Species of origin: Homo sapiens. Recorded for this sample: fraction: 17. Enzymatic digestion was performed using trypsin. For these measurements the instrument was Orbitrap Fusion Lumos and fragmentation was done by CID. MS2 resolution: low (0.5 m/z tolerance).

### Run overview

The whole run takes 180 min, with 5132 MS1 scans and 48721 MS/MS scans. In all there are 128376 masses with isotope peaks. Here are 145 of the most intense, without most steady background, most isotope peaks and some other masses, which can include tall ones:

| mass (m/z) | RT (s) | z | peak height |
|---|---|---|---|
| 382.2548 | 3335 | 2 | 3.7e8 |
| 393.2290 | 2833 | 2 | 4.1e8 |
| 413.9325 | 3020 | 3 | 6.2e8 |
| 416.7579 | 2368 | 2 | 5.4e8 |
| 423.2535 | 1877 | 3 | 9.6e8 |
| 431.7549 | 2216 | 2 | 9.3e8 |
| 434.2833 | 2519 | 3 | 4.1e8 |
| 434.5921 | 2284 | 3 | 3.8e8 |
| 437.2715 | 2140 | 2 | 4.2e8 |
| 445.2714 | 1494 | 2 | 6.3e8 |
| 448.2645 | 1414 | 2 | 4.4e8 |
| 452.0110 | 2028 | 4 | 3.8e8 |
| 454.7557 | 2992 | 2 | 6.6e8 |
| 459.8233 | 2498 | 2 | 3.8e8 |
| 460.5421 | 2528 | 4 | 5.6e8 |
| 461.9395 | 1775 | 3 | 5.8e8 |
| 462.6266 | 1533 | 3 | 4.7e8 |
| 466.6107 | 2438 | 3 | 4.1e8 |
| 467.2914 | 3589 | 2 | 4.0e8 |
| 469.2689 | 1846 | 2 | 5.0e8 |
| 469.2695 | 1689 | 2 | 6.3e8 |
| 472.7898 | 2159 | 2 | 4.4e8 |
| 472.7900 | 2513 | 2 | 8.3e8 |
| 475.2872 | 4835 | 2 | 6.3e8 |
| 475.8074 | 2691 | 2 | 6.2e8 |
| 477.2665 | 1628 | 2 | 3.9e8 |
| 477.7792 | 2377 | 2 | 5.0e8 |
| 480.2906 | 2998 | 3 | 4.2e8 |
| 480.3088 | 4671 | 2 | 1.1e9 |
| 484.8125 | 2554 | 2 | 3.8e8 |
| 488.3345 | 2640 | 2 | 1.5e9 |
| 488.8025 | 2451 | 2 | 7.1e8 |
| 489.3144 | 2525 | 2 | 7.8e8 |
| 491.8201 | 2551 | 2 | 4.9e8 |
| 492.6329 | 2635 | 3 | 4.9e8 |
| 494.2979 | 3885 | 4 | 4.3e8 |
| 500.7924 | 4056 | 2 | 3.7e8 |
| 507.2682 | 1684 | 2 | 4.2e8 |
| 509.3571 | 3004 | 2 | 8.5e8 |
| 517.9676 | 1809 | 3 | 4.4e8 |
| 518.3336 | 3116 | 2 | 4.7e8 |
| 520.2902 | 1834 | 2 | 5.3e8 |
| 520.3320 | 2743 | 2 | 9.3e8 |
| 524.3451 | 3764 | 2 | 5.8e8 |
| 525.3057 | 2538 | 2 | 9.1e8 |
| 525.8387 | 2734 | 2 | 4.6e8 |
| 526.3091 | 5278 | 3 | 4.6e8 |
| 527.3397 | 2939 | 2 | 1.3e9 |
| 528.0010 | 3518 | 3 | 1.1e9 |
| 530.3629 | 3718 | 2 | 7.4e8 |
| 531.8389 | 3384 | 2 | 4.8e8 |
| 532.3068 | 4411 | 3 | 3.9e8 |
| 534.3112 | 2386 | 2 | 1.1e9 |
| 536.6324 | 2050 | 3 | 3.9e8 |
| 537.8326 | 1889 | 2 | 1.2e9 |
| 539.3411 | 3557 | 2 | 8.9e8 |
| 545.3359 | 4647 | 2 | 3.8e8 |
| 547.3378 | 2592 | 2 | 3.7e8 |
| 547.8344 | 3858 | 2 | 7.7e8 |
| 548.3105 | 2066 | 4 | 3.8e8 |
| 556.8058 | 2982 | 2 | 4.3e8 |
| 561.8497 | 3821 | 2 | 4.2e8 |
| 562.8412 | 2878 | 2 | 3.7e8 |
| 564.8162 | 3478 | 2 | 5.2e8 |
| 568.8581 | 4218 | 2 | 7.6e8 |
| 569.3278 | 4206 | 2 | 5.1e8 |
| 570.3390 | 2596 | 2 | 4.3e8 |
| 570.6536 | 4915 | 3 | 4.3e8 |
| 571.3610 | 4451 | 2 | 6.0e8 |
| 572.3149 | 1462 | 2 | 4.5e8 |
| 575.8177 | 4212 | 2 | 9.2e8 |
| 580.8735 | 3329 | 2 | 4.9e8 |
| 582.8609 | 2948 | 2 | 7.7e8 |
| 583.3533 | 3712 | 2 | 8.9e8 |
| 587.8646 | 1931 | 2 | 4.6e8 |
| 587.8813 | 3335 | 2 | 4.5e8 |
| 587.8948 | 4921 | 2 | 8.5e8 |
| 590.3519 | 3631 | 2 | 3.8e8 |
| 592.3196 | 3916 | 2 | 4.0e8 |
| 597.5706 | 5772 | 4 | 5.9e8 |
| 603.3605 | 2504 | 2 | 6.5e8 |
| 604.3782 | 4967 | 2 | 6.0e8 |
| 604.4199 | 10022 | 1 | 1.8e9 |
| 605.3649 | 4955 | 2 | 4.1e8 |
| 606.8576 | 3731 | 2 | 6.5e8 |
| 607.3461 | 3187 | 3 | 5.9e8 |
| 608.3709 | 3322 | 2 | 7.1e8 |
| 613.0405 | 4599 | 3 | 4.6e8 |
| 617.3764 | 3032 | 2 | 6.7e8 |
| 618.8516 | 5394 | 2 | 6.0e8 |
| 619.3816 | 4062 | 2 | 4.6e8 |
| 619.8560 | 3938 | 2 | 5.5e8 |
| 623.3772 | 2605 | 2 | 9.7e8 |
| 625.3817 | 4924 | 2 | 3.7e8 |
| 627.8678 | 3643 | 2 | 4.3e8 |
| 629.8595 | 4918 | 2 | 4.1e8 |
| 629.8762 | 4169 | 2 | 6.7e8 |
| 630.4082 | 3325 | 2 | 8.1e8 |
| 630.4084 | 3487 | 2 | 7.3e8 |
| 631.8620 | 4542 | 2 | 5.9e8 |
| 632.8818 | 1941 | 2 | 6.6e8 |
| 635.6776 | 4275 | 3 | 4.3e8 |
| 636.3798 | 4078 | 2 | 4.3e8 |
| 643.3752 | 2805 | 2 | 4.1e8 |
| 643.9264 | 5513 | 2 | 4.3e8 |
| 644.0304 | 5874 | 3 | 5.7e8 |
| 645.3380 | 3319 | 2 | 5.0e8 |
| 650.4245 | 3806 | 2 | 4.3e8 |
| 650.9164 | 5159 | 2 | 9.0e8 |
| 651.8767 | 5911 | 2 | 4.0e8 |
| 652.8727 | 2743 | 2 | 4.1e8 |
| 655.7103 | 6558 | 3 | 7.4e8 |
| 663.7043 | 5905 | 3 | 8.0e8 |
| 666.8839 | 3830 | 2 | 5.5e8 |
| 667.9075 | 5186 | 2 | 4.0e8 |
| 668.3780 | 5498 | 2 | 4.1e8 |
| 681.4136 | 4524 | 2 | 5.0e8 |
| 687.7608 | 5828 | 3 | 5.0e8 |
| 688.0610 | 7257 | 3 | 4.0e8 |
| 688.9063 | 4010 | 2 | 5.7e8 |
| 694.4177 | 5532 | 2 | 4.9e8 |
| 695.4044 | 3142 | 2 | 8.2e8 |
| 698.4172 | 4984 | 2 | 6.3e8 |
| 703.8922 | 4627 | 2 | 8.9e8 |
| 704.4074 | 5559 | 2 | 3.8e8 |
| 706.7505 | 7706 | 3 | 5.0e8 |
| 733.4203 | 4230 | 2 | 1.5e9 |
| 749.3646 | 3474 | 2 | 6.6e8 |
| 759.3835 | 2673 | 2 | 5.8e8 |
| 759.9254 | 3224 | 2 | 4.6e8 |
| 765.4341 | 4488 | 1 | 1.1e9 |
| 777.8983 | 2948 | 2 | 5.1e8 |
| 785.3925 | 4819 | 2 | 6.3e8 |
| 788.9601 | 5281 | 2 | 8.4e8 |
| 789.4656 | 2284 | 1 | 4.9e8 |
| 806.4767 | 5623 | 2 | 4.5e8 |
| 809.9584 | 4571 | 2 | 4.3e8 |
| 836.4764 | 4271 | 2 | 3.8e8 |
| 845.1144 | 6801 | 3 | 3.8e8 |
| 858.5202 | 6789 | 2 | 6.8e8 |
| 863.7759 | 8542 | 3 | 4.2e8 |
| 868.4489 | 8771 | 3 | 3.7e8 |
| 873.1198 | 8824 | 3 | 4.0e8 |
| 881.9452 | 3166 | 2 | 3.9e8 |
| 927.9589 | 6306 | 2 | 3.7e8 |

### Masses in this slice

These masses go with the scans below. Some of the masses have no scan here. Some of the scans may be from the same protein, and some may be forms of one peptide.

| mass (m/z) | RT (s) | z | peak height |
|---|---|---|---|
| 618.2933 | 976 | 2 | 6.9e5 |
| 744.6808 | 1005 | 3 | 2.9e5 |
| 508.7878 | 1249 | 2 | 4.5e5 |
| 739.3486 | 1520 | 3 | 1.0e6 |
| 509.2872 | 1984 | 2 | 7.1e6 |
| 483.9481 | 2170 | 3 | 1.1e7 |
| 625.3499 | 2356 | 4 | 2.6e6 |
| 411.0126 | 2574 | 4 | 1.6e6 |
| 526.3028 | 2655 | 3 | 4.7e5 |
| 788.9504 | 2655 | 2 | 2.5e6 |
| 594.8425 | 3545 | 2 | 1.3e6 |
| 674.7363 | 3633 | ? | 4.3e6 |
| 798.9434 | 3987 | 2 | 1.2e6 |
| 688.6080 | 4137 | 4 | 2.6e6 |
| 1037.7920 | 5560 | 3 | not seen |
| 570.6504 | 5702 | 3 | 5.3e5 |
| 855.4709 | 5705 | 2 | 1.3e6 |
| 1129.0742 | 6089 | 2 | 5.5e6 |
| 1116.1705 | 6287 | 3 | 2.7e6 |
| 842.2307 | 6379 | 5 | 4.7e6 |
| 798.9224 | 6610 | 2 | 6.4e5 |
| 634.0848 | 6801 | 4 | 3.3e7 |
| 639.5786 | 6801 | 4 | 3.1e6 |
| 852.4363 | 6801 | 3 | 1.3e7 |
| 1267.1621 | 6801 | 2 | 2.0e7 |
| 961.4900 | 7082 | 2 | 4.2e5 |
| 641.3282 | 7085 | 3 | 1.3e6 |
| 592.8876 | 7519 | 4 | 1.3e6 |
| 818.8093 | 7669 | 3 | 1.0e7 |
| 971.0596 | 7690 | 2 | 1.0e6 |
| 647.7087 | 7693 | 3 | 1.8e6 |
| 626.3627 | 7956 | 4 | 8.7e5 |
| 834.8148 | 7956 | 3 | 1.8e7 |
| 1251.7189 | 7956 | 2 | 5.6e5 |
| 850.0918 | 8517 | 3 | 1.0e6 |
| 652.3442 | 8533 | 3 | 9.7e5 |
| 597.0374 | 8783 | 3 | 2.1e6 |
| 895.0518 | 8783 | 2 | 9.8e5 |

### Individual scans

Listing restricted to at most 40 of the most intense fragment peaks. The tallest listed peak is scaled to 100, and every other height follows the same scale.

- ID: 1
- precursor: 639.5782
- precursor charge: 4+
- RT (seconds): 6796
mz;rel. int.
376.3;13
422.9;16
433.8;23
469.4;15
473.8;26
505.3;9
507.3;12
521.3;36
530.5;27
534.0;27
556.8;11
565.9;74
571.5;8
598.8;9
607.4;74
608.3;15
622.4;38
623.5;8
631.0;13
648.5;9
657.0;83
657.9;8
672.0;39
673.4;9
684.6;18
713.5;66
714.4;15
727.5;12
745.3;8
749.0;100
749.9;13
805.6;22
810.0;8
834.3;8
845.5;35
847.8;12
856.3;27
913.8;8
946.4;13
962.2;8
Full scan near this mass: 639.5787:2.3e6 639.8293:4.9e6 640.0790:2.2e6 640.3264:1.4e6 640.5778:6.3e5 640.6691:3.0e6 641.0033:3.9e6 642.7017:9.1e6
Annotation:
* 376.3 = y1 +K[TMT6plex]
* 505.3 = y2 +E
* 422.9 = y5++ +PNQ
* 534.0 = y7++ +E[Cation:Na]A
* 607.4 = y8++ +F
* 657.0 = y9++ +V
* 713.5 = y10++ +L
* 749.0 = y11++ +A
* 805.6 = y12++ +L
* 913.8 = y14++ +DT
* 845.5 = b6
* 946.4 = b7 +T
* 565.9 = b9++ +LA
* 622.4 = b10++ +L
* 672.0 = b11++ +V
* 745.3 = b12++ +F
* 962.2 = b16++
* 556.8 = b9-H2O++
* 856.3 = b14++ or y13++
Potential peptides:
#1 [TMT6plex]-AEDNADTLALVFEAPNQEK[TMT6plex] and a sodium ion in place of a proton (+21.982 Da), position not fixed by the fragments (0.90)

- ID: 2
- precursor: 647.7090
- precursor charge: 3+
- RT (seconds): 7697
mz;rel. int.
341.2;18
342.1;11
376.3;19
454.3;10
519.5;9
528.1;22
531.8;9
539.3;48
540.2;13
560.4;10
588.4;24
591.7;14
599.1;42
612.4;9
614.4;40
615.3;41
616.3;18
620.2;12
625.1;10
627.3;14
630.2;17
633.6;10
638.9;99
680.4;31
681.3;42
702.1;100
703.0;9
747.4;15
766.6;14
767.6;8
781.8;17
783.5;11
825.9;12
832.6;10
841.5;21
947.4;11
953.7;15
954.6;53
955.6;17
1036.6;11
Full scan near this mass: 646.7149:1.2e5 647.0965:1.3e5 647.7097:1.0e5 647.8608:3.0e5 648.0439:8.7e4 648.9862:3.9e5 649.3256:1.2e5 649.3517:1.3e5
Annotation:
* 376.3 = y1 +K[TMT6plex]
* 539.3 = y2 +Y
* 766.6 = y4 +QV
* 747.4 = b5
* 947.4 = b7 +LS
* 531.8 = b8++ +D
* 588.4 = b9++ +L
* 702.1 = b11++ +QV
* 783.5 = b12++ +Y
* 540.2 = y2 13C
* 767.6 = y4 13C
Potential peptides:
#1 [TMT6plex]-SLLGM[Oxidation]LSDLQVYK[TMT6plex] (0.99)

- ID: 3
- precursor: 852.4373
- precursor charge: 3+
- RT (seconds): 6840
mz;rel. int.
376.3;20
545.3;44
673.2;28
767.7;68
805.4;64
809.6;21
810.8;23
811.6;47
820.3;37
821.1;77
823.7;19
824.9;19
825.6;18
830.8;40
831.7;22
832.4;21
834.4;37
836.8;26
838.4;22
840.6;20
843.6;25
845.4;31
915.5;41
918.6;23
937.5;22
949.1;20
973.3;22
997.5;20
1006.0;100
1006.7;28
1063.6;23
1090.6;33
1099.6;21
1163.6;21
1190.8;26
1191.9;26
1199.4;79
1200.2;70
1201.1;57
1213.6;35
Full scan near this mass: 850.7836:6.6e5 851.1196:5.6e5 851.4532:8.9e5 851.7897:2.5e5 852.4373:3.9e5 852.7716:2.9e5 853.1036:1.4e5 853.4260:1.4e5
Annotation:
* 376.3 = y1 +K[TMT6plex]
* 915.5 = y6
* 1213.6 = y8 +FE[Cation:Na]
* 805.4 = y12++
* 949.1 = y15++ +ADT
* 1006.0 = y16++ +N
* 1063.6 = y17++ +D
* 545.3 = b3 +[TMT6plex]-AED
* 845.4 = b6 +NAD
* 821.1 = b13++
* 1090.6 = b18++
* 918.6 = a7
Potential peptides:
#1 [TMT6plex]-AEDNADTLALVFEAPNQEK[TMT6plex] with a sodium ion in place of a proton (+21.982 Da); the site is not settled (0.40)

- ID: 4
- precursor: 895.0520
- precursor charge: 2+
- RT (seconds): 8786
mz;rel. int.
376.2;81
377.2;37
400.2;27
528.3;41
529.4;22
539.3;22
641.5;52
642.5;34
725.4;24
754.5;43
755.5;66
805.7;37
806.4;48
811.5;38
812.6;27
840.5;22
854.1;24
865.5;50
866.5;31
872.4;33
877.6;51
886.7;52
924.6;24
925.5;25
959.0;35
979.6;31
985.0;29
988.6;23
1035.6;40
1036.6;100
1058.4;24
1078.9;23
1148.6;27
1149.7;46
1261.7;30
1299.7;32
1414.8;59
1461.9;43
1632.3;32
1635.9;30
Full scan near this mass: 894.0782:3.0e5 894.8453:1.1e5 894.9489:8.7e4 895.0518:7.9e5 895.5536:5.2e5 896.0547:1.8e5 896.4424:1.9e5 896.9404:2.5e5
Annotation:
* 376.2 = y1 +K[TMT6plex]
* 865.5 = y5
* 1035.6 = y7 +GI
* 1148.6 = y8 +L
* 1261.7 = y9 +I
* 400.2 = b2 +[TMT6plex]-VA
* 528.3 = b3 +Q
* 641.5 = b4 +I
* 754.5 = b5 +L
* 811.5 = b6 +G
* 924.6 = b7 +I
* 866.5 = y5 13C
Potential peptides:
#1 [TMT6plex]-VAQILGINIFDK[TMT6plex] (0.99)

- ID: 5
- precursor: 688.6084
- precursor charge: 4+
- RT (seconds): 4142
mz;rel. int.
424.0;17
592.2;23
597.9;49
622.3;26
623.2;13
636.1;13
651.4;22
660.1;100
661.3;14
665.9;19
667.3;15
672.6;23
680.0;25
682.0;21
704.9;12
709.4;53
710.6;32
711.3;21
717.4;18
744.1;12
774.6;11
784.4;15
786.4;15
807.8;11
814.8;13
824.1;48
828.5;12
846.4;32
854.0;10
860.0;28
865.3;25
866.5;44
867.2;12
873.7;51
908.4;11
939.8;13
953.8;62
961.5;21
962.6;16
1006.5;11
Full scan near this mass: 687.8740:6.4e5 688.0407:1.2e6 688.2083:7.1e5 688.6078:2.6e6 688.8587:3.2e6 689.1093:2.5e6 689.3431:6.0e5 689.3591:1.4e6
Annotation:
* 622.3 = y6
* 709.4 = y7 +S
* 846.4 = y8 +H
* 1006.5 = y9 +C[Carbamidomethyl]
* 597.9 = y14+++
* 961.5 = b6
* 660.1 = b7++ +K[TMT6plex]
* 744.1 = b9++ +PA
* 824.1 = b10++ +C[Carbamidomethyl]
* 873.7 = b11++ +V
* 717.4 = b4 or y13++
* 828.5 = b5-H2O or y8-H2O
* 953.8 = b12++ or y15++
* 623.2 = y6 13C
* 710.6 = y7 13C
* 962.6 = b6 13C
Potential peptides:
#1 [TMT6plex]-FLVQEDK[TMT6plex]PAC[Carbamidomethyl]VC[Carbamidomethyl]HSGYVGAR (0.99)

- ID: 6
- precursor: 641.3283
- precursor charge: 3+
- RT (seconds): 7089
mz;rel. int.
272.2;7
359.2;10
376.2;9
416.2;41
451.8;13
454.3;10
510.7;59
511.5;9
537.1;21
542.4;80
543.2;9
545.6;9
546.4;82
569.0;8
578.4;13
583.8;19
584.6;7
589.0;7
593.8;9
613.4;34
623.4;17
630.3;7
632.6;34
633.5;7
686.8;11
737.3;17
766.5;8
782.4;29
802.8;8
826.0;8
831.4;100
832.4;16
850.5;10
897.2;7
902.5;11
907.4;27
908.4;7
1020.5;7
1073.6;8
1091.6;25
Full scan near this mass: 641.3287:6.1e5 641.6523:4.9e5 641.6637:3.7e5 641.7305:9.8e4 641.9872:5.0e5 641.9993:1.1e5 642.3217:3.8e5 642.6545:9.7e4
Annotation:
* 272.2 = y2 +PR
* 359.2 = y3 +S
* 831.4 = y7
* 416.2 = y7++
* 902.5 = y8 +A
* 451.8 = y8++
* 537.1 = y10++ +GL
* 850.5 = b5
* 907.4 = b6 +G
* 1020.5 = b7 +L
* 510.7 = b7++
* 1091.6 = b8 +A
* 546.4 = b8++
* 782.4 = b12++
* 826.0 = b13++ +S
* 1073.6 = b8-H2O
* 454.3 = y4-H2O or b6++
* 908.4 = b6 13C
Potential peptides:
#1 [TMT6plex]-IC[Carbamidomethyl]ESMGLAPFDLSPR (0.99)

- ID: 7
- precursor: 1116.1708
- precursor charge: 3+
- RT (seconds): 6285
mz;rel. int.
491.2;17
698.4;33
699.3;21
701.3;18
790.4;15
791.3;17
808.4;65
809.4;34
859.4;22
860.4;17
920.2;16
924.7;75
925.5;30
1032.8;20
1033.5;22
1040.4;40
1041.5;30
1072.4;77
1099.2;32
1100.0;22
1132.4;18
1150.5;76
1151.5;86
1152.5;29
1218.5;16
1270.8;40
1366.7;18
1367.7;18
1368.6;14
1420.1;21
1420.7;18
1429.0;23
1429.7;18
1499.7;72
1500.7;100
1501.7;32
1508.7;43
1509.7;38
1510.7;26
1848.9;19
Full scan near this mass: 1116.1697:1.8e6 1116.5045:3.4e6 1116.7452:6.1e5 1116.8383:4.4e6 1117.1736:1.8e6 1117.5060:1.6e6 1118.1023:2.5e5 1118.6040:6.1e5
Annotation: none made
Potential peptides: unassigned

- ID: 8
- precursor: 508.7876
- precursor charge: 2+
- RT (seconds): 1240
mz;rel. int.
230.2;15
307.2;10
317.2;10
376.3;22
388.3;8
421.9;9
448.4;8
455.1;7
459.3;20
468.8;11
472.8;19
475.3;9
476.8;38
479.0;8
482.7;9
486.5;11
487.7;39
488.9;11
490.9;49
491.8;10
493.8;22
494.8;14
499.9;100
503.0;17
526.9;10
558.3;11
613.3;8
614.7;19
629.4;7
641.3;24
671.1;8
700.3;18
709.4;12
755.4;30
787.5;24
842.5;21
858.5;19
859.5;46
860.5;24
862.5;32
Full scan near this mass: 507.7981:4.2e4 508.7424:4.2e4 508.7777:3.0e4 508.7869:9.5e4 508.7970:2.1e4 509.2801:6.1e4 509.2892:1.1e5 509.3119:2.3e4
Annotation:
* 700.3 = y7
* 317.2 = b1 +[TMT6plex]-S
* 755.4 = b6
* 842.5 = b7 +S
* 455.1 = y4-NH3
* 641.3 = b5-NH3
* 499.9 = p-H2O++
Potential peptides:
#1 [TMT6plex]-SGNGIPSR (0.35)

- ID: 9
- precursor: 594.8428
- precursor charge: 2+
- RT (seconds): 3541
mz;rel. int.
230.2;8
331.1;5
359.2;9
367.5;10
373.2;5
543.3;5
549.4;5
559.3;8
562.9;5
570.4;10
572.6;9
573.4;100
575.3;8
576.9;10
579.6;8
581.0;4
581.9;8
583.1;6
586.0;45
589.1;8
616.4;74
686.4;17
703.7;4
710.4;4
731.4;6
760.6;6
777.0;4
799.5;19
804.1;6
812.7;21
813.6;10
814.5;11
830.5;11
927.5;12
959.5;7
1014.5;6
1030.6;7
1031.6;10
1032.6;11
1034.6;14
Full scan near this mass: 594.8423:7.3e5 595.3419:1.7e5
Annotation:
* 616.4 = y5
* 731.4 = y6 +D
* 830.5 = y7 +V
* 359.2 = b1 +[TMT6plex]-E
* 573.4 = b3 +VD
* 686.4 = b4 +L
* 799.5 = b5 +L
* 927.5 = b6 +Q
* 1014.5 = b7 +S
* 373.2 = y3-NH3
* 331.1 = a1
* 586.0 = p-H2O++
Potential peptides:
#1 [TMT6plex]-EVDLLQSR (0.99)

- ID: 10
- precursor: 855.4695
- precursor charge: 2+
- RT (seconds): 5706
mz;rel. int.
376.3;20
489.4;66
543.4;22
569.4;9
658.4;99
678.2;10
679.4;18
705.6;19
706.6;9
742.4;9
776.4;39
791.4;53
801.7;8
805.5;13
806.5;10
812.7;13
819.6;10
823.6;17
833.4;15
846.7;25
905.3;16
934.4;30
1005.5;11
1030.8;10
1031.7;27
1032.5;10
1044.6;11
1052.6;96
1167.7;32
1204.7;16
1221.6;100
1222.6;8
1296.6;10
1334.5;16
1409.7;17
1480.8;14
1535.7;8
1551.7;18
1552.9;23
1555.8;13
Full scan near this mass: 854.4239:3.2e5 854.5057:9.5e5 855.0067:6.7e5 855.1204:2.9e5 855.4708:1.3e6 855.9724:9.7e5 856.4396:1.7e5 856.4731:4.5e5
Annotation:
* 376.3 = y1 +K[TMT6plex]
* 489.4 = y2 +L
* 776.4 = y5 +ATD
* 905.3 = y6 +E
* 1052.6 = y7 +F
* 1167.7 = y8 +D
* 1296.6 = y9 +E
* 1409.7 = y10 +L
* 543.4 = b3 +[TMT6plex]-ALE
* 658.4 = b4 +D
* 805.5 = b5 +F
* 934.4 = b6 +E
* 1005.5 = b7 +A
* 1221.6 = b9 +TD
* 1334.5 = b10 +L
* 705.6 = y4 or y10++
* 846.7 = p-H2O++
* 1222.6 = b9 13C
Potential peptides:
#1 [TMT6plex]-ALEDFEATDLK[TMT6plex] (0.99)

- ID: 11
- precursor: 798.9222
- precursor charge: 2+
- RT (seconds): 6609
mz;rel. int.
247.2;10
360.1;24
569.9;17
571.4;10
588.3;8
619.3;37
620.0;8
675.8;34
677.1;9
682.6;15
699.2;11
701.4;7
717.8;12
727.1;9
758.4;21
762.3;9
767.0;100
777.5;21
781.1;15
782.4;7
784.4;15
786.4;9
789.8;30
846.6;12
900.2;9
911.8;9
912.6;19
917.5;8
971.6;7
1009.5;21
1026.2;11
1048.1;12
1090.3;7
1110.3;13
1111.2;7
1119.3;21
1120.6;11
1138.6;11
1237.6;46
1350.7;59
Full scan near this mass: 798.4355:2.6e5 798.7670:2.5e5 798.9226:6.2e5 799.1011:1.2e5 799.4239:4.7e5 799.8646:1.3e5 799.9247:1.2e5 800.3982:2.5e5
Annotation:
* 619.3 = y4
* 912.6 = y7 +VHG
* 1009.5 = y8 +P
* 620.0 = y10++ +ND
* 588.3 = b3 +[TMT6plex]-END
* 784.4 = b5 +PV
* 571.4 = b3-NH3
* 789.8 = p-H2O++
Potential peptides:
#1 [TMT6plex]-ENDPVHGADGK[TMT6plex] (0.95)

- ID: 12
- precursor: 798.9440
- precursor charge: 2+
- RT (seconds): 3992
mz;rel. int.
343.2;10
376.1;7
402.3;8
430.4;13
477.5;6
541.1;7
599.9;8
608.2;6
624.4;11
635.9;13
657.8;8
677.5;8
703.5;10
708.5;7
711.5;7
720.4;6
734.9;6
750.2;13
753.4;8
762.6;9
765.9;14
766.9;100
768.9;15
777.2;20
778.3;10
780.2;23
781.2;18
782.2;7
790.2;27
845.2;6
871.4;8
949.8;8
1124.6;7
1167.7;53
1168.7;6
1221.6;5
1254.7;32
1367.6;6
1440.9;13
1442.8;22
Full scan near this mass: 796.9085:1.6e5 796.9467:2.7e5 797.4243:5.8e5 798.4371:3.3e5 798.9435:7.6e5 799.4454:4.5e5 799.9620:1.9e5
Annotation:
* 477.5 = y2 +TK[TMT6plex]
* 624.4 = y3 +F
* 711.5 = y4 +S
* 871.4 = y5 +C[Carbamidomethyl]
* 1167.7 = y8 +PQA
* 1254.7 = y9 +S
* 343.2 = b1 +[TMT6plex]-L
* 430.4 = b2 +S
* 1221.6 = b9
* 708.5 = b5-H2O
* 402.3 = a2
* 790.2 = p-H2O++
* 1168.7 = y8 13C
Potential peptides:
#1 [TMT6plex]-LSPQAC[Carbamidomethyl]SFTK[TMT6plex] (0.99)

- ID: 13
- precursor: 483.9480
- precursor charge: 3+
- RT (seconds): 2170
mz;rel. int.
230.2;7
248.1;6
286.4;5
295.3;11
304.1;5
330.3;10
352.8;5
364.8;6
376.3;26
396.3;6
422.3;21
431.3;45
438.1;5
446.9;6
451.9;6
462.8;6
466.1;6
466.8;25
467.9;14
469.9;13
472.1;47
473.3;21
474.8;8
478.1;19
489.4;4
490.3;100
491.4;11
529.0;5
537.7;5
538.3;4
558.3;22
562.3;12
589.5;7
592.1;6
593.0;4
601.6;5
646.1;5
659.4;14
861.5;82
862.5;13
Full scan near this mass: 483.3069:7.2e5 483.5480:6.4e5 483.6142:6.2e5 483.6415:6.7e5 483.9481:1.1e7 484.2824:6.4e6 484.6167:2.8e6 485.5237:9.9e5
Annotation:
* 376.3 = y1 +K[TMT6plex]
* 352.8 = y4++ +NVD
* 396.3 = y5++ +S
* 446.9 = y6++ +T
* 558.3 = b3 +[TMT6plex]-LSQ
* 659.4 = b4 +T
* 330.3 = b4++
* 537.7 = b8++
* 364.8 = b5-H2O++
* 529.0 = b8-H2O++
* 478.1 = p-H2O+++
Potential peptides:
#1 [TMT6plex]-LSQTSNVDK[TMT6plex] (0.95)

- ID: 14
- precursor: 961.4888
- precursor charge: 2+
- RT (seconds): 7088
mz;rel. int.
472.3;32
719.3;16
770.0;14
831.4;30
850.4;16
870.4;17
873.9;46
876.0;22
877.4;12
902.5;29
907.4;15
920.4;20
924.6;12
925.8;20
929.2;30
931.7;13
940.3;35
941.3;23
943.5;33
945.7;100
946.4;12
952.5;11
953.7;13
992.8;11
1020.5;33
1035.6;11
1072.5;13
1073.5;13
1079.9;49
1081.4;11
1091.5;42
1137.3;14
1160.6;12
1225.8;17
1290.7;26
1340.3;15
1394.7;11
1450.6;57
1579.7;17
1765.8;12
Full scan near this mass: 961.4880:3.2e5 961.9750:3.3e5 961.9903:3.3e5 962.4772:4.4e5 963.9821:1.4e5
The same neutral mass as scan 6, in a different charge state and at about the same time. Shared peaks include scan 6's b5, b6, b7, b8, y7 and y8.
Annotation:
* 472.3 = y4
* 831.4 = y7 +PFD
* 902.5 = y8 +A
* 1072.5 = y10 +GL
* 1290.7 = y12 +SM
* 1579.7 = y14 +C[Carbamidomethyl]E
* 719.3 = b4
* 850.4 = b5 +M
* 907.4 = b6 +G
* 1020.5 = b7 +L
* 1091.5 = b8 +A
* 1450.6 = b11 +PFD
* 1073.5 = b8-H2O
* 1160.6 = a9
* 952.5 = p-H2O++
Potential peptides:
#1 [TMT6plex]-IC[Carbamidomethyl]ESMGLAPFDLSPR (0.99)

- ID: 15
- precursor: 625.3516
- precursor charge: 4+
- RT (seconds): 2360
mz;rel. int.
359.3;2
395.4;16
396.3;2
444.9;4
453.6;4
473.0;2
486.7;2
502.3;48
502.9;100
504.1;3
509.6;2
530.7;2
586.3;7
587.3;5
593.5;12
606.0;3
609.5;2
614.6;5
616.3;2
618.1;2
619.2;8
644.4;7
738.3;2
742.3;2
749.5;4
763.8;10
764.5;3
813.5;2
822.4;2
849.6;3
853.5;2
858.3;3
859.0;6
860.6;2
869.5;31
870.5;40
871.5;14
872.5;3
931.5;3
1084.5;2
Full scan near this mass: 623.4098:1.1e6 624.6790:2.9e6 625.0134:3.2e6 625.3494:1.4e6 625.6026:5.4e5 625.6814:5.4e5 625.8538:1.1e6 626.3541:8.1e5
Annotation: none made
Potential peptides: no reliable match

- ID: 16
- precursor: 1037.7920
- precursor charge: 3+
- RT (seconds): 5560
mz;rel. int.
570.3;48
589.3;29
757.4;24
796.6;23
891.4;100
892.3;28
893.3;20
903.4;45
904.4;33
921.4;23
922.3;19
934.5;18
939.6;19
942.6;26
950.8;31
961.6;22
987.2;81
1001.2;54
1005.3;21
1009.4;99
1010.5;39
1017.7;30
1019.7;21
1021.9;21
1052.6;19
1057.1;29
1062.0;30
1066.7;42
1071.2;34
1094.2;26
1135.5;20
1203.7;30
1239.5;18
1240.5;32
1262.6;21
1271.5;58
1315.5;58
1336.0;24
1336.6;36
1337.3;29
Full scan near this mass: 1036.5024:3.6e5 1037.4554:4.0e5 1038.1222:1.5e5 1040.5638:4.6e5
Annotation:
* 570.3 = y5
* 934.5 = y8 +LNH
* 589.3 = b3 +[TMT6plex]-DED
* 1009.4 = b7
* 1271.5 = b19++
* 1010.5 = b7 13C
Potential peptides:
#1 [TMT6plex]-DEDYEGAPWNC[Carbamidomethyl]DSC[Carbamidomethyl]TFLNHPALNR picked at isotope +1 (0.60)

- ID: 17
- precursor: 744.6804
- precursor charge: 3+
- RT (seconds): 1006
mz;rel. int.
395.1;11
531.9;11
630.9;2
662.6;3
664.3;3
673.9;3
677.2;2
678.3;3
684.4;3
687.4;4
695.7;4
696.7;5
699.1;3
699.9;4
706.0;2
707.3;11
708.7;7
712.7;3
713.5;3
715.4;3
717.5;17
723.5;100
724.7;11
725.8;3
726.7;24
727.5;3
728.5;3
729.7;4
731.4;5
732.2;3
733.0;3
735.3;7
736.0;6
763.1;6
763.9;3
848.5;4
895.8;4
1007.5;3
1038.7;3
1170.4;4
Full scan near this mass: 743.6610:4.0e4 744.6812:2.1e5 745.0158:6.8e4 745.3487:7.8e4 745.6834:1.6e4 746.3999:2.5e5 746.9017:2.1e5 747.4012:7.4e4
Annotation:
* 707.3 = y6
* 1170.4 = y10
* 395.1 = b3++ +[TMT6plex]-K[TMT6plex]SD
* 531.9 = b6++ +ASD
* 662.6 = b8++ +M[Oxidation]N
* 706.0 = b9++ +S
Potential peptides:
#1 [TMT6plex]-K[TMT6plex]SDASDM[Oxidation]NSDTSPSC[Carbamidomethyl]R (0.90)

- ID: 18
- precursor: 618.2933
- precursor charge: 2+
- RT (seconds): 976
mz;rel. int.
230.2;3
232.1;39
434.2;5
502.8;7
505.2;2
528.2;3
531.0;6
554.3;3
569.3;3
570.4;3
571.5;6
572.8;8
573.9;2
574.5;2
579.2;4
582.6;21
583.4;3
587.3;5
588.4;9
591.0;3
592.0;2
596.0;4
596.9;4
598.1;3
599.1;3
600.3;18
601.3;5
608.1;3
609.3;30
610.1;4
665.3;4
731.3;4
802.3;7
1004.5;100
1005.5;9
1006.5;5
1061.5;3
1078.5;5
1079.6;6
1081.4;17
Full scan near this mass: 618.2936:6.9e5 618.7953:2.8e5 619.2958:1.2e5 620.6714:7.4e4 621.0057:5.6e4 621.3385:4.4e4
Annotation:
* 232.1 = y2 +GR
* 505.2 = y5 +SAD
* 665.3 = y6 +C[Carbamidomethyl]
* 802.3 = y7 +H
* 434.2 = b2 +[TMT6plex]-GF
* 571.5 = b3 +H
* 731.3 = b4 +C[Carbamidomethyl]
* 1004.5 = b7 +SAD
* 1061.5 = b8 +G
* 554.3 = b3-NH3
* 609.3 = p-H2O++
* 1005.5 = b7 13C
Potential peptides:
#1 [TMT6plex]-GFHC[Carbamidomethyl]SADGR (0.99)

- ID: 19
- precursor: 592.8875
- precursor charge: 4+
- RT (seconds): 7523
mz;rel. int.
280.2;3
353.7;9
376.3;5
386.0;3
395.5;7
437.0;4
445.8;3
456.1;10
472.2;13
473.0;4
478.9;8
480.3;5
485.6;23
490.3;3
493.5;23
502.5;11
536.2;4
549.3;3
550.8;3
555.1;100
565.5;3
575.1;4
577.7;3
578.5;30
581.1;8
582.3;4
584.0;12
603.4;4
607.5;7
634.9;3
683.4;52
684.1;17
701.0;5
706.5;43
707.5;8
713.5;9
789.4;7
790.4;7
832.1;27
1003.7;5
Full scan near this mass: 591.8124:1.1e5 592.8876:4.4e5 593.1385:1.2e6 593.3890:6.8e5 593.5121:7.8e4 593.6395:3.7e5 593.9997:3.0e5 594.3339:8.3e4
Annotation:
* 376.3 = y1 +K[TMT6plex]
* 472.2 = y4++ +PIK[TMT6plex]
* 578.5 = y6++ +PD
* 634.9 = y7++ +L
* 683.4 = y8++ +P
* 456.1 = y8+++
* 832.1 = y11++ +PSL
* 555.1 = y11+++
* 480.3 = b2 +[TMT6plex]-LH
* 706.5 = b4 +LI
* 353.7 = b4++
* 445.8 = b6++ +PS
* 1003.7 = b7 +L
* 502.5 = b7++
* 550.8 = b8++ +P
* 607.5 = b9++ +L
* 713.5 = b11++ +PD
* 493.5 = b7-H2O++
* 565.5 = a3
* 707.5 = b4 13C
Potential peptides:
#1 [TMT6plex]-LHLIPSLPLPDPIK[TMT6plex]K[TMT6plex] (0.99)

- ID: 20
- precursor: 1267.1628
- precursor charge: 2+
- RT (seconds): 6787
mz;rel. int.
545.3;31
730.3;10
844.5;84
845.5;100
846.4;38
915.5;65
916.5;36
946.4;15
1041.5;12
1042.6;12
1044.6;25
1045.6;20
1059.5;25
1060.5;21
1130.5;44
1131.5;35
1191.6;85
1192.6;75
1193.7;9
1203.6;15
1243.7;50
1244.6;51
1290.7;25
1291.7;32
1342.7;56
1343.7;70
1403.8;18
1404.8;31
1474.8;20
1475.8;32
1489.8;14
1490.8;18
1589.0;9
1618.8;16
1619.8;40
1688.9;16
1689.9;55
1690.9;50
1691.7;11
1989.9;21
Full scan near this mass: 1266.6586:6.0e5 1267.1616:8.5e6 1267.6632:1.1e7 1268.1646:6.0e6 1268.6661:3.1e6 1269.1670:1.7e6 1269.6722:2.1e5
Annotation:
* 844.5 = y5
* 915.5 = y6 +A
* 1044.6 = y7 +E
* 1191.6 = y8 +F
* 1290.7 = y9 +V
* 1403.8 = y10 +L
* 1474.8 = y11 +A
* 1688.9 = y13 +TL
* 545.3 = b3 +[TMT6plex]-AED
* 730.3 = b5 +NA
* 845.5 = b6 +D
* 946.4 = b7 +T
* 1059.5 = b8 +L
* 1130.5 = b9 +A
* 1243.7 = b10 +L
* 1342.7 = b11 +V
* 1489.8 = b12 +F
* 1618.8 = b13 +E
* 1689.9 = b14 +A
* 1041.5 = b8-H2O
* 846.4 = b6 13C
* 916.5 = y6 13C
* 1045.6 = y7 13C
* 1060.5 = b8 13C
* 1131.5 = b9 13C
* 1192.6 = y8 13C
* 1690.9 = b14 13C
Potential peptides:
#1 [TMT6plex]-AEDNADTLALVFEAPNQEK[TMT6plex] (0.99)

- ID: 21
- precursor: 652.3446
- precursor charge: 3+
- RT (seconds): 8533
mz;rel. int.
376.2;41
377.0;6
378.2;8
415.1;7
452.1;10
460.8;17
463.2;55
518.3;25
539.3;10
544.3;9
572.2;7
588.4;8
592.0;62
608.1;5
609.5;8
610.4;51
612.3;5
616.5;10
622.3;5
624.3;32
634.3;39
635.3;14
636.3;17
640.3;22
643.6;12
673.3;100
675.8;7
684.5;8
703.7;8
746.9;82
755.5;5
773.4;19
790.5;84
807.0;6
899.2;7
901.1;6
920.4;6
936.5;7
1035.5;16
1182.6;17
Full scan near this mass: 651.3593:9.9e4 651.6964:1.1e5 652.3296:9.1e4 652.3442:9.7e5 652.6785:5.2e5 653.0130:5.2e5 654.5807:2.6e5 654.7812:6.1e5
Annotation:
* 376.2 = y1 +K[TMT6plex]
* 463.2 = y2 +S
* 610.4 = y3 +F
* 773.4 = y4 +Y
* 920.4 = y5 +F
* 460.8 = y5++
* 936.5 = b6
* 1035.5 = b7 +V
* 518.3 = b7++
* 1182.6 = b8 +F
* 592.0 = b8++
* 673.3 = b9++ +Y
* 746.9 = b10++ +F
* 790.5 = b11++ +S
* 755.5 = y4-H2O
Potential peptides:
#1 [TMT6plex]-DFELSDVFYFSK[TMT6plex] (0.99)

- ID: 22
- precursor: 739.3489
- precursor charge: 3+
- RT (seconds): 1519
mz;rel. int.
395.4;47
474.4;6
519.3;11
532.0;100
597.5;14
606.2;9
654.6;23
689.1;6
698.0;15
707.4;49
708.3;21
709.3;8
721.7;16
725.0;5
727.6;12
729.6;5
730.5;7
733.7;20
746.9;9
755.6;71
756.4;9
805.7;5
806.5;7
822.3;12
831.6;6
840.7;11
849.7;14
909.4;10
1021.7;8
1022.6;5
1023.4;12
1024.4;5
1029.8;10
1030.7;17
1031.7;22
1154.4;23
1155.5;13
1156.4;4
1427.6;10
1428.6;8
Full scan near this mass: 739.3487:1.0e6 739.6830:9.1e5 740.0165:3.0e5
Against scan 17, the neutral mass is about 15.99 Da lighter. The peaks in common include that scan's b3++, b6++ and y6. Moved by the same mass, divided by the ion's charge: scan 17's b8++ to 654.6, b9++ to 698.0, y10 to 1154.4.
Annotation:
* 519.3 = y4
* 606.2 = y5 +S
* 707.4 = y6 +T
* 822.3 = y7 +D
* 909.4 = y8 +S
* 1023.4 = y9 +N
* 1154.4 = y10 +M
* 1427.6 = y13 +ASD
* 395.4 = b3++ +[TMT6plex]-K[TMT6plex]SD
* 474.4 = b5++ +AS
* 532.0 = b6++ +D
* 597.5 = b7++ +M
* 654.6 = b8++ +N
* 698.0 = b9++ +S
* 755.6 = b10++ +D
* 849.7 = b12++ +TS
* 1021.7 = b15++ +PSC[Carbamidomethyl]
* 840.7 = b12-H2O++
* 746.9 = b10-NH3++ or b10-H2O++
* 733.7 = p-H2O+++
* 708.3 = y6 13C
* 1024.4 = y9 13C
* 1155.5 = y10 13C
* 1428.6 = y13 13C
Potential peptides:
#1 [TMT6plex]-K[TMT6plex]SDASDMNSDTSPSC[Carbamidomethyl]R (0.99)

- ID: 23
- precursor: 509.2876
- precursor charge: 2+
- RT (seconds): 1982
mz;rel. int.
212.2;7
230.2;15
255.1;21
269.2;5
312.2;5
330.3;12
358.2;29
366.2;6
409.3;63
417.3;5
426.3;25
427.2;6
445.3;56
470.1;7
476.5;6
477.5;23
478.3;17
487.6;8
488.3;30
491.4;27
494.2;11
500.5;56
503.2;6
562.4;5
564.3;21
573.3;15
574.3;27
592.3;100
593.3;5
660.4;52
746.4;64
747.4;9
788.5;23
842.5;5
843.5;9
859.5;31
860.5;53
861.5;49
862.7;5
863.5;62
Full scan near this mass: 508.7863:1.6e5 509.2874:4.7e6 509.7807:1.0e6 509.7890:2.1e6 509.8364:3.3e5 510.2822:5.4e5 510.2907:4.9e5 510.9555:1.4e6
Annotation:
* 426.3 = y4
* 573.3 = y5 +F
* 660.4 = y6 +S
* 358.2 = b1 +[TMT6plex]-Q
* 445.3 = b2 +S
* 592.3 = b3 +F
* 746.4 = b5 +PG
* 843.5 = b6 +P
* 255.1 = y2-NH3
* 312.2 = y3-NH3
* 574.3 = b3-H2O
* 330.3 = a1
* 417.3 = a2
* 564.3 = a3
* 500.5 = p-H2O++
* 427.2 = y4 13C
* 593.3 = b3 13C
* 747.4 = b5 13C
Potential peptides:
#1 [TMT6plex]-QSFPGPR (0.99)

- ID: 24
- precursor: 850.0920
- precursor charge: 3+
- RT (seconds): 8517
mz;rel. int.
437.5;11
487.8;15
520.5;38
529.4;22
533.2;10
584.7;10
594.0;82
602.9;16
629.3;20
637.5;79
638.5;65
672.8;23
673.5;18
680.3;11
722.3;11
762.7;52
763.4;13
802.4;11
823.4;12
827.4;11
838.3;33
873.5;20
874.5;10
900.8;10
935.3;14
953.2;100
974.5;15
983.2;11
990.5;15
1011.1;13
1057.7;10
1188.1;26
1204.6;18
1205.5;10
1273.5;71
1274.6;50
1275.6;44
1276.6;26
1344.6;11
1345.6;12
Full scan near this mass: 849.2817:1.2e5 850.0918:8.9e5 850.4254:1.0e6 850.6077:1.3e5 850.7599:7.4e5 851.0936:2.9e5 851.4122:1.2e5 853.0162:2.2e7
Annotation:
* 533.2 = y5
* 680.3 = y6 +F
* 827.4 = y7 +F
* 990.5 = y8 +Y
* 1273.5 = y11 +PGE
* 637.5 = y11++
* 1344.6 = y12 +A
* 672.8 = y12++
* 838.3 = y15++ +TTE
* 802.4 = b6
* 873.5 = b7 +A
* 974.5 = b8 +T
* 487.8 = b8++
* 1204.6 = b10 +TE
* 602.9 = b10++
* 935.3 = b16++
* 629.3 = b11-H2O++
* 874.5 = b7 13C
* 1205.5 = b10 13C
* 1274.6 = y11 13C
Potential peptides:
#1 [TMT6plex]-MGSLLAATTEAPGEYFFSDGVR (0.90)

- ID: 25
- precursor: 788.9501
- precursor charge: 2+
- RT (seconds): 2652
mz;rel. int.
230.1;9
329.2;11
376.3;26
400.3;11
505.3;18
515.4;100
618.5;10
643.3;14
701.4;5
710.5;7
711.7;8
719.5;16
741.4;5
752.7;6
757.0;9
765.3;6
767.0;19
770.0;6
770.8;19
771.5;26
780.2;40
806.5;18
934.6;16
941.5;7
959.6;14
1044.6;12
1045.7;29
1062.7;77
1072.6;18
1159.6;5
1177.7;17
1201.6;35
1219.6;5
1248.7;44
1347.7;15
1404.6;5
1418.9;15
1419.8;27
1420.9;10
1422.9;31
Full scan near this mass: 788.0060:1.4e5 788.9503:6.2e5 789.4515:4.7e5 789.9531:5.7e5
Annotation:
* 376.3 = y1 +K[TMT6plex]
* 505.3 = y2 +E
* 618.5 = y3 +L
* 719.5 = y4 +T
* 806.5 = y5 +S
* 934.6 = y6 +Q
* 1062.7 = y7 +Q
* 1177.7 = y8 +D
* 1248.7 = y9 +A
* 329.2 = b1 +[TMT6plex]-V
* 400.3 = b2 +A
* 515.4 = b3 +D
* 643.3 = b4 +Q
* 771.5 = b5 +Q
* 959.6 = b7 +ST
* 1072.6 = b8 +L
* 1201.6 = b9 +E
* 701.4 = y4-H2O
* 1045.7 = y7-NH3
* 1159.6 = y8-H2O
* 941.5 = b7-H2O
* 1044.6 = y7-H2O or a8
* 780.2 = p-H2O++
Potential peptides:
#1 [TMT6plex]-VADQQSTLEK[TMT6plex] (0.99)

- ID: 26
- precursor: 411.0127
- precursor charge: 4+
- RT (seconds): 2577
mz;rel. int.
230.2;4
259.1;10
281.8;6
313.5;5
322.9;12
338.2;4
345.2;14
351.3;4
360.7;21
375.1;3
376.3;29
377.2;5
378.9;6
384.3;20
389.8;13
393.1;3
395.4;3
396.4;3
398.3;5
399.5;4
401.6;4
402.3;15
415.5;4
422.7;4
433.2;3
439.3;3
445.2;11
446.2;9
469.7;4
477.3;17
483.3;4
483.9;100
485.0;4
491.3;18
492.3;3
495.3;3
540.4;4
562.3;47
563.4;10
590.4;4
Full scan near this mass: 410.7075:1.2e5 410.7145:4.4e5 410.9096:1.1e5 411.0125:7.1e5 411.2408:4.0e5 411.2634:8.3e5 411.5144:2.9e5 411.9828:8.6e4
Annotation:
* 376.3 = y1 +K[TMT6plex]
* 491.3 = y2 +D
* 562.3 = y3 +A
* 338.2 = y4++ +I
* 483.9 = b4++
* 360.7 = b5+++ +I
* 377.2 = y1 13C
* 492.3 = y2 13C
* 563.4 = y3 13C
Potential peptides:
#1 [TMT6plex]-LK[TMT6plex]EHIADK[TMT6plex] (0.98)

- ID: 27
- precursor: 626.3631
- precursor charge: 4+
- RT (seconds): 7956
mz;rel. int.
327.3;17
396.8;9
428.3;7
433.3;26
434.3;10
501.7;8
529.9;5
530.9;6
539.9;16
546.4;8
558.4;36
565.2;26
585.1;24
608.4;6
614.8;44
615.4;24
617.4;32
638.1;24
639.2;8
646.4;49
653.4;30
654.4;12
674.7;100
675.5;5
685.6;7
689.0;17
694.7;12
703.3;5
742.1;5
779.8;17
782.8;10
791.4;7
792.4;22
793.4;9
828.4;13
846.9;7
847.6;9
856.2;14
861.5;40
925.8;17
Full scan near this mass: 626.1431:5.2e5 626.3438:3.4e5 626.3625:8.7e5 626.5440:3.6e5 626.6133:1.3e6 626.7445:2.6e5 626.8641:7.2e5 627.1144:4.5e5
Annotation:
* 428.3 = y4
* 653.4 = y6 +PQ
* 327.3 = y6++
* 539.9 = y10++
* 638.1 = y12++ +PV
* 694.7 = y13++ +L
* 856.2 = y16++ +PLL
* 792.4 = b5
* 558.4 = b8++ +PLL
* 925.8 = b15++
* 530.9 = y10-H2O++
* 685.6 = y13-H2O++
* 742.1 = y14-H2O++
* 654.4 = y6 13C
* 793.4 = b5 13C
Potential peptides:
#1 [TMT6plex]-EFQASPLLLPVPTQVPQPVGR (0.90)

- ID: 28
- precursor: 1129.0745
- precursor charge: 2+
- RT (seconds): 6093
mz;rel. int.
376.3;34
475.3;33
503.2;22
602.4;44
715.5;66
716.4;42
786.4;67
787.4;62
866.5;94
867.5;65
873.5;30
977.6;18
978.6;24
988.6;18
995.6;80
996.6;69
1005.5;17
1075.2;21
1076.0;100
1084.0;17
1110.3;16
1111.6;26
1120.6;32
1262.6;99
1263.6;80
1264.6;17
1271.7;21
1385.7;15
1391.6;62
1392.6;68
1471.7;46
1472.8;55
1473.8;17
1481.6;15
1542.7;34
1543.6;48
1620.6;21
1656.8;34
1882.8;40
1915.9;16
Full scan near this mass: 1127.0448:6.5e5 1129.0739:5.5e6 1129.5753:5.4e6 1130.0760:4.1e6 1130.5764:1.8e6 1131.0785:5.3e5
Annotation:
* 376.3 = y1 +K[TMT6plex]
* 475.3 = y2 +V
* 866.5 = y5 +PMY
* 995.6 = y6 +E
* 1471.7 = y10
* 1542.7 = y11 +A
* 503.2 = b2 +[TMT6plex]-LC[Carbamidomethyl]
* 602.4 = b3 +V
* 715.5 = b4 +L
* 786.4 = b5 +A
* 873.5 = b6 +S
* 1262.6 = b9 +NC[Carbamidomethyl]D
* 1391.6 = b10 +E
* 977.6 = y6-H2O
* 978.6 = y6-NH3
* 867.5 = y5 13C
* 1263.6 = b9 13C
* 1392.6 = b10 13C
Potential peptides:
#1 [TMT6plex]-LC[Carbamidomethyl]VLASNC[Carbamidomethyl]DEPMYVK[TMT6plex] (0.99)

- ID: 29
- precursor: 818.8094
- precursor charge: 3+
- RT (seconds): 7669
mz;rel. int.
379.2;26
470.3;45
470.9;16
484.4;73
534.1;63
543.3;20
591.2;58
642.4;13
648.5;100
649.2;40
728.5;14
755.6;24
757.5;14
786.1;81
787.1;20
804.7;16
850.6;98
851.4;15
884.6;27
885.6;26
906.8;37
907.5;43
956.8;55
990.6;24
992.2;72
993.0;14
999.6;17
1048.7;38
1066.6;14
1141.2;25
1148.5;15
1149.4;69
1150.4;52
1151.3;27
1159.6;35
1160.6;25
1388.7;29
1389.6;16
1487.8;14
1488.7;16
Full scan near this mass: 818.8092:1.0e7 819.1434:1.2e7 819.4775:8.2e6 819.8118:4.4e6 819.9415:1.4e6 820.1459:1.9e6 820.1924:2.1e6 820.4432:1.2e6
Annotation:
* 543.3 = y5
* 642.4 = y6 +V
* 755.6 = y7 +L
* 884.6 = y8 +E
* 999.6 = y9 +D
* 1159.6 = y10 +C[Carbamidomethyl]
* 1388.7 = y12 +ND
* 1487.8 = y13 +V
* 757.5 = b3 +[TMT6plex]-GK[TMT6plex]L
* 379.2 = b3++
* 484.4 = b5++ +PI
* 1066.6 = b6 +V
* 534.1 = b6++
* 591.2 = b7++ +N
* 648.5 = b8++ +D
* 728.5 = b9++ +C[Carbamidomethyl]
* 786.1 = b10++ +D
* 850.6 = b11++ +E
* 906.8 = b12++ +L
* 956.8 = b13++ +V
* 992.2 = b14++ +A
* 1048.7 = b15++ +I
* 1141.2 = b17++ +IA
* 1160.6 = y10 13C
* 1389.6 = y12 13C
* 1488.7 = y13 13C
Potential peptides:
#1 [TMT6plex]-GK[TMT6plex]LPIVNDC[Carbamidomethyl]DELVAIIAR (0.99)

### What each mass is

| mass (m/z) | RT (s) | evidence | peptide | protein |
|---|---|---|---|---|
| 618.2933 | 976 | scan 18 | [TMT6plex]-GFHC[Carbamidomethyl]SADGR | GRN |
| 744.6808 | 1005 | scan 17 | [TMT6plex]-K[TMT6plex]SDASDM[Oxidation]NSDTSPSC[Carbamidomethyl]R | PROSER2 |
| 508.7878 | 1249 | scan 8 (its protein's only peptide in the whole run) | [TMT6plex]-SGNGIPSR (only a guess) | UBE4A, if the peptide is right (rests on one peptide) |
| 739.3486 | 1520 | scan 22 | [TMT6plex]-K[TMT6plex]SDASDMNSDTSPSC[Carbamidomethyl]R | PROSER2 |
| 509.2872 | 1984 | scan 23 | [TMT6plex]-QSFPGPR | PROSER2 |
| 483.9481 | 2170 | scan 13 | [TMT6plex]-LSQTSNVDK[TMT6plex] | PCNA |
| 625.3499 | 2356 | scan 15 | unlabelled | - |
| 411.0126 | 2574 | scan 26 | [TMT6plex]-LK[TMT6plex]EHIADK[TMT6plex] | GPAT3 |
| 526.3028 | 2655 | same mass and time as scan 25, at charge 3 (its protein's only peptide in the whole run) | [TMT6plex]-VADQQSTLEK[TMT6plex] | DGCR6L (or a close relative) (rests on one peptide) |
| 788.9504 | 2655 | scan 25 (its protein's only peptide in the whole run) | [TMT6plex]-VADQQSTLEK[TMT6plex] | DGCR6L (or a close relative) (rests on one peptide) |
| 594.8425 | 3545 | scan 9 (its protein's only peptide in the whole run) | [TMT6plex]-EVDLLQSR | TAB3 (rests on one peptide) |
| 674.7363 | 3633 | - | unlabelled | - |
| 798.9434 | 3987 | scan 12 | [TMT6plex]-LSPQAC[Carbamidomethyl]SFTK[TMT6plex] | ZNF318 |
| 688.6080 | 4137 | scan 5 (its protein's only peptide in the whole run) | [TMT6plex]-FLVQEDK[TMT6plex]PAC[Carbamidomethyl]VC[Carbamidomethyl]HSGYVGAR | TGFA (rests on one peptide) |
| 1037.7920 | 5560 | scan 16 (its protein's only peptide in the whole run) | [TMT6plex]-DEDYEGAPWNC[Carbamidomethyl]DSC[Carbamidomethyl]TFLNHPALNR picked at isotope +1 (uncertain) | TAB3, if the peptide is right (rests on one peptide) |
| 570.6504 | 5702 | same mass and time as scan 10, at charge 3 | [TMT6plex]-ALEDFEATDLK[TMT6plex] | ZNF318 |
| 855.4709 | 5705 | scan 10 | [TMT6plex]-ALEDFEATDLK[TMT6plex] | ZNF318 |
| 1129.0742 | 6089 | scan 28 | [TMT6plex]-LC[Carbamidomethyl]VLASNC[Carbamidomethyl]DEPMYVK[TMT6plex] | RPS12 |
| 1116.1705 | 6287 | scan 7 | unlabelled | - |
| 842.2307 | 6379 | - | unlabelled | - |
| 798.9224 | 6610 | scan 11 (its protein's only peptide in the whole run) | [TMT6plex]-ENDPVHGADGK[TMT6plex] | SPINK5 (rests on one peptide) |
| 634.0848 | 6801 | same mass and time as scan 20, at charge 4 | [TMT6plex]-AEDNADTLALVFEAPNQEK[TMT6plex] | PCNA |
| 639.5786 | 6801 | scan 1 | [TMT6plex]-AEDNADTLALVFEAPNQEK[TMT6plex] and a sodium ion in place of a proton (+21.982 Da), position not fixed by the fragments | PCNA |
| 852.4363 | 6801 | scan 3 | [TMT6plex]-AEDNADTLALVFEAPNQEK[TMT6plex] with a sodium ion in place of a proton (+21.982 Da) (unlocalised) (only a guess) | PCNA, if the peptide is right |
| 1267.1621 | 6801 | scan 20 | [TMT6plex]-AEDNADTLALVFEAPNQEK[TMT6plex] | PCNA |
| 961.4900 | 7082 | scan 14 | [TMT6plex]-IC[Carbamidomethyl]ESMGLAPFDLSPR | EEF2K |
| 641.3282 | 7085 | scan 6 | [TMT6plex]-IC[Carbamidomethyl]ESMGLAPFDLSPR | EEF2K |
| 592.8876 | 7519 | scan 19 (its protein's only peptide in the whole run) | [TMT6plex]-LHLIPSLPLPDPIK[TMT6plex]K[TMT6plex] | ASB1 (rests on one peptide) |
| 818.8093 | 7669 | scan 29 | [TMT6plex]-GK[TMT6plex]LPIVNDC[Carbamidomethyl]DELVAIIAR | IMPDH1 |
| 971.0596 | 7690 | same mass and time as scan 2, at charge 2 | [TMT6plex]-SLLGM[Oxidation]LSDLQVYK[TMT6plex] | CUL4A |
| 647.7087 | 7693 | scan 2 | [TMT6plex]-SLLGM[Oxidation]LSDLQVYK[TMT6plex] | CUL4A |
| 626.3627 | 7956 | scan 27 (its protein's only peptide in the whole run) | [TMT6plex]-EFQASPLLLPVPTQVPQPVGR | CCDC22 (rests on one peptide) |
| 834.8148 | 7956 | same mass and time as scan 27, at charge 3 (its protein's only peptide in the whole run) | [TMT6plex]-EFQASPLLLPVPTQVPQPVGR | CCDC22 (rests on one peptide) |
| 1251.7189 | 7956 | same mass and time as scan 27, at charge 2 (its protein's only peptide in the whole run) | [TMT6plex]-EFQASPLLLPVPTQVPQPVGR | CCDC22 (rests on one peptide) |
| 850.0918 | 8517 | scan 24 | [TMT6plex]-MGSLLAATTEAPGEYFFSDGVR | IMPDH1 |
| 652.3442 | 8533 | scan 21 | [TMT6plex]-DFELSDVFYFSK[TMT6plex] | GPAT3 |
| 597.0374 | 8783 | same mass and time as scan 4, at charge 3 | [TMT6plex]-VAQILGINIFDK[TMT6plex] | ZNF318 |
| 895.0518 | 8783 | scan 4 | [TMT6plex]-VAQILGINIFDK[TMT6plex] | ZNF318 |

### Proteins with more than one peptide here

- Scans 1, 13 and 20: 2 peptides of Proliferating cell nuclear antigen (PCNA, P12004). These scans cover residues 92-110 and 182-190 of its 261 residues. Scan 3 may belong here too.
- Scans 4, 10 and 12: 3 peptides of Zinc finger protein 318 (ZNF318, Q5VUA4). These scans cover residues 976-987, 1855-1864 and 1997-2007 of its 2279 residues.
- Scans 17, 22 and 23: 2 peptides of Proline and serine-rich protein 2 (PROSER2, Q86WR7). These scans cover residues 7-22 and 381-387 of its 435 residues.
- Scans 21 and 26: 2 peptides of Glycerol-3-phosphate acyltransferase 3 (GPAT3, Q53EU6). These scans cover residues 90-101 and 286-293 of its 434 residues.
- Scans 24 and 29: 2 peptides of Inosine-5'-monophosphate dehydrogenase 1 (IMPDH1, P20839). These scans cover residues 207-224 and 386-407 of its 514 residues.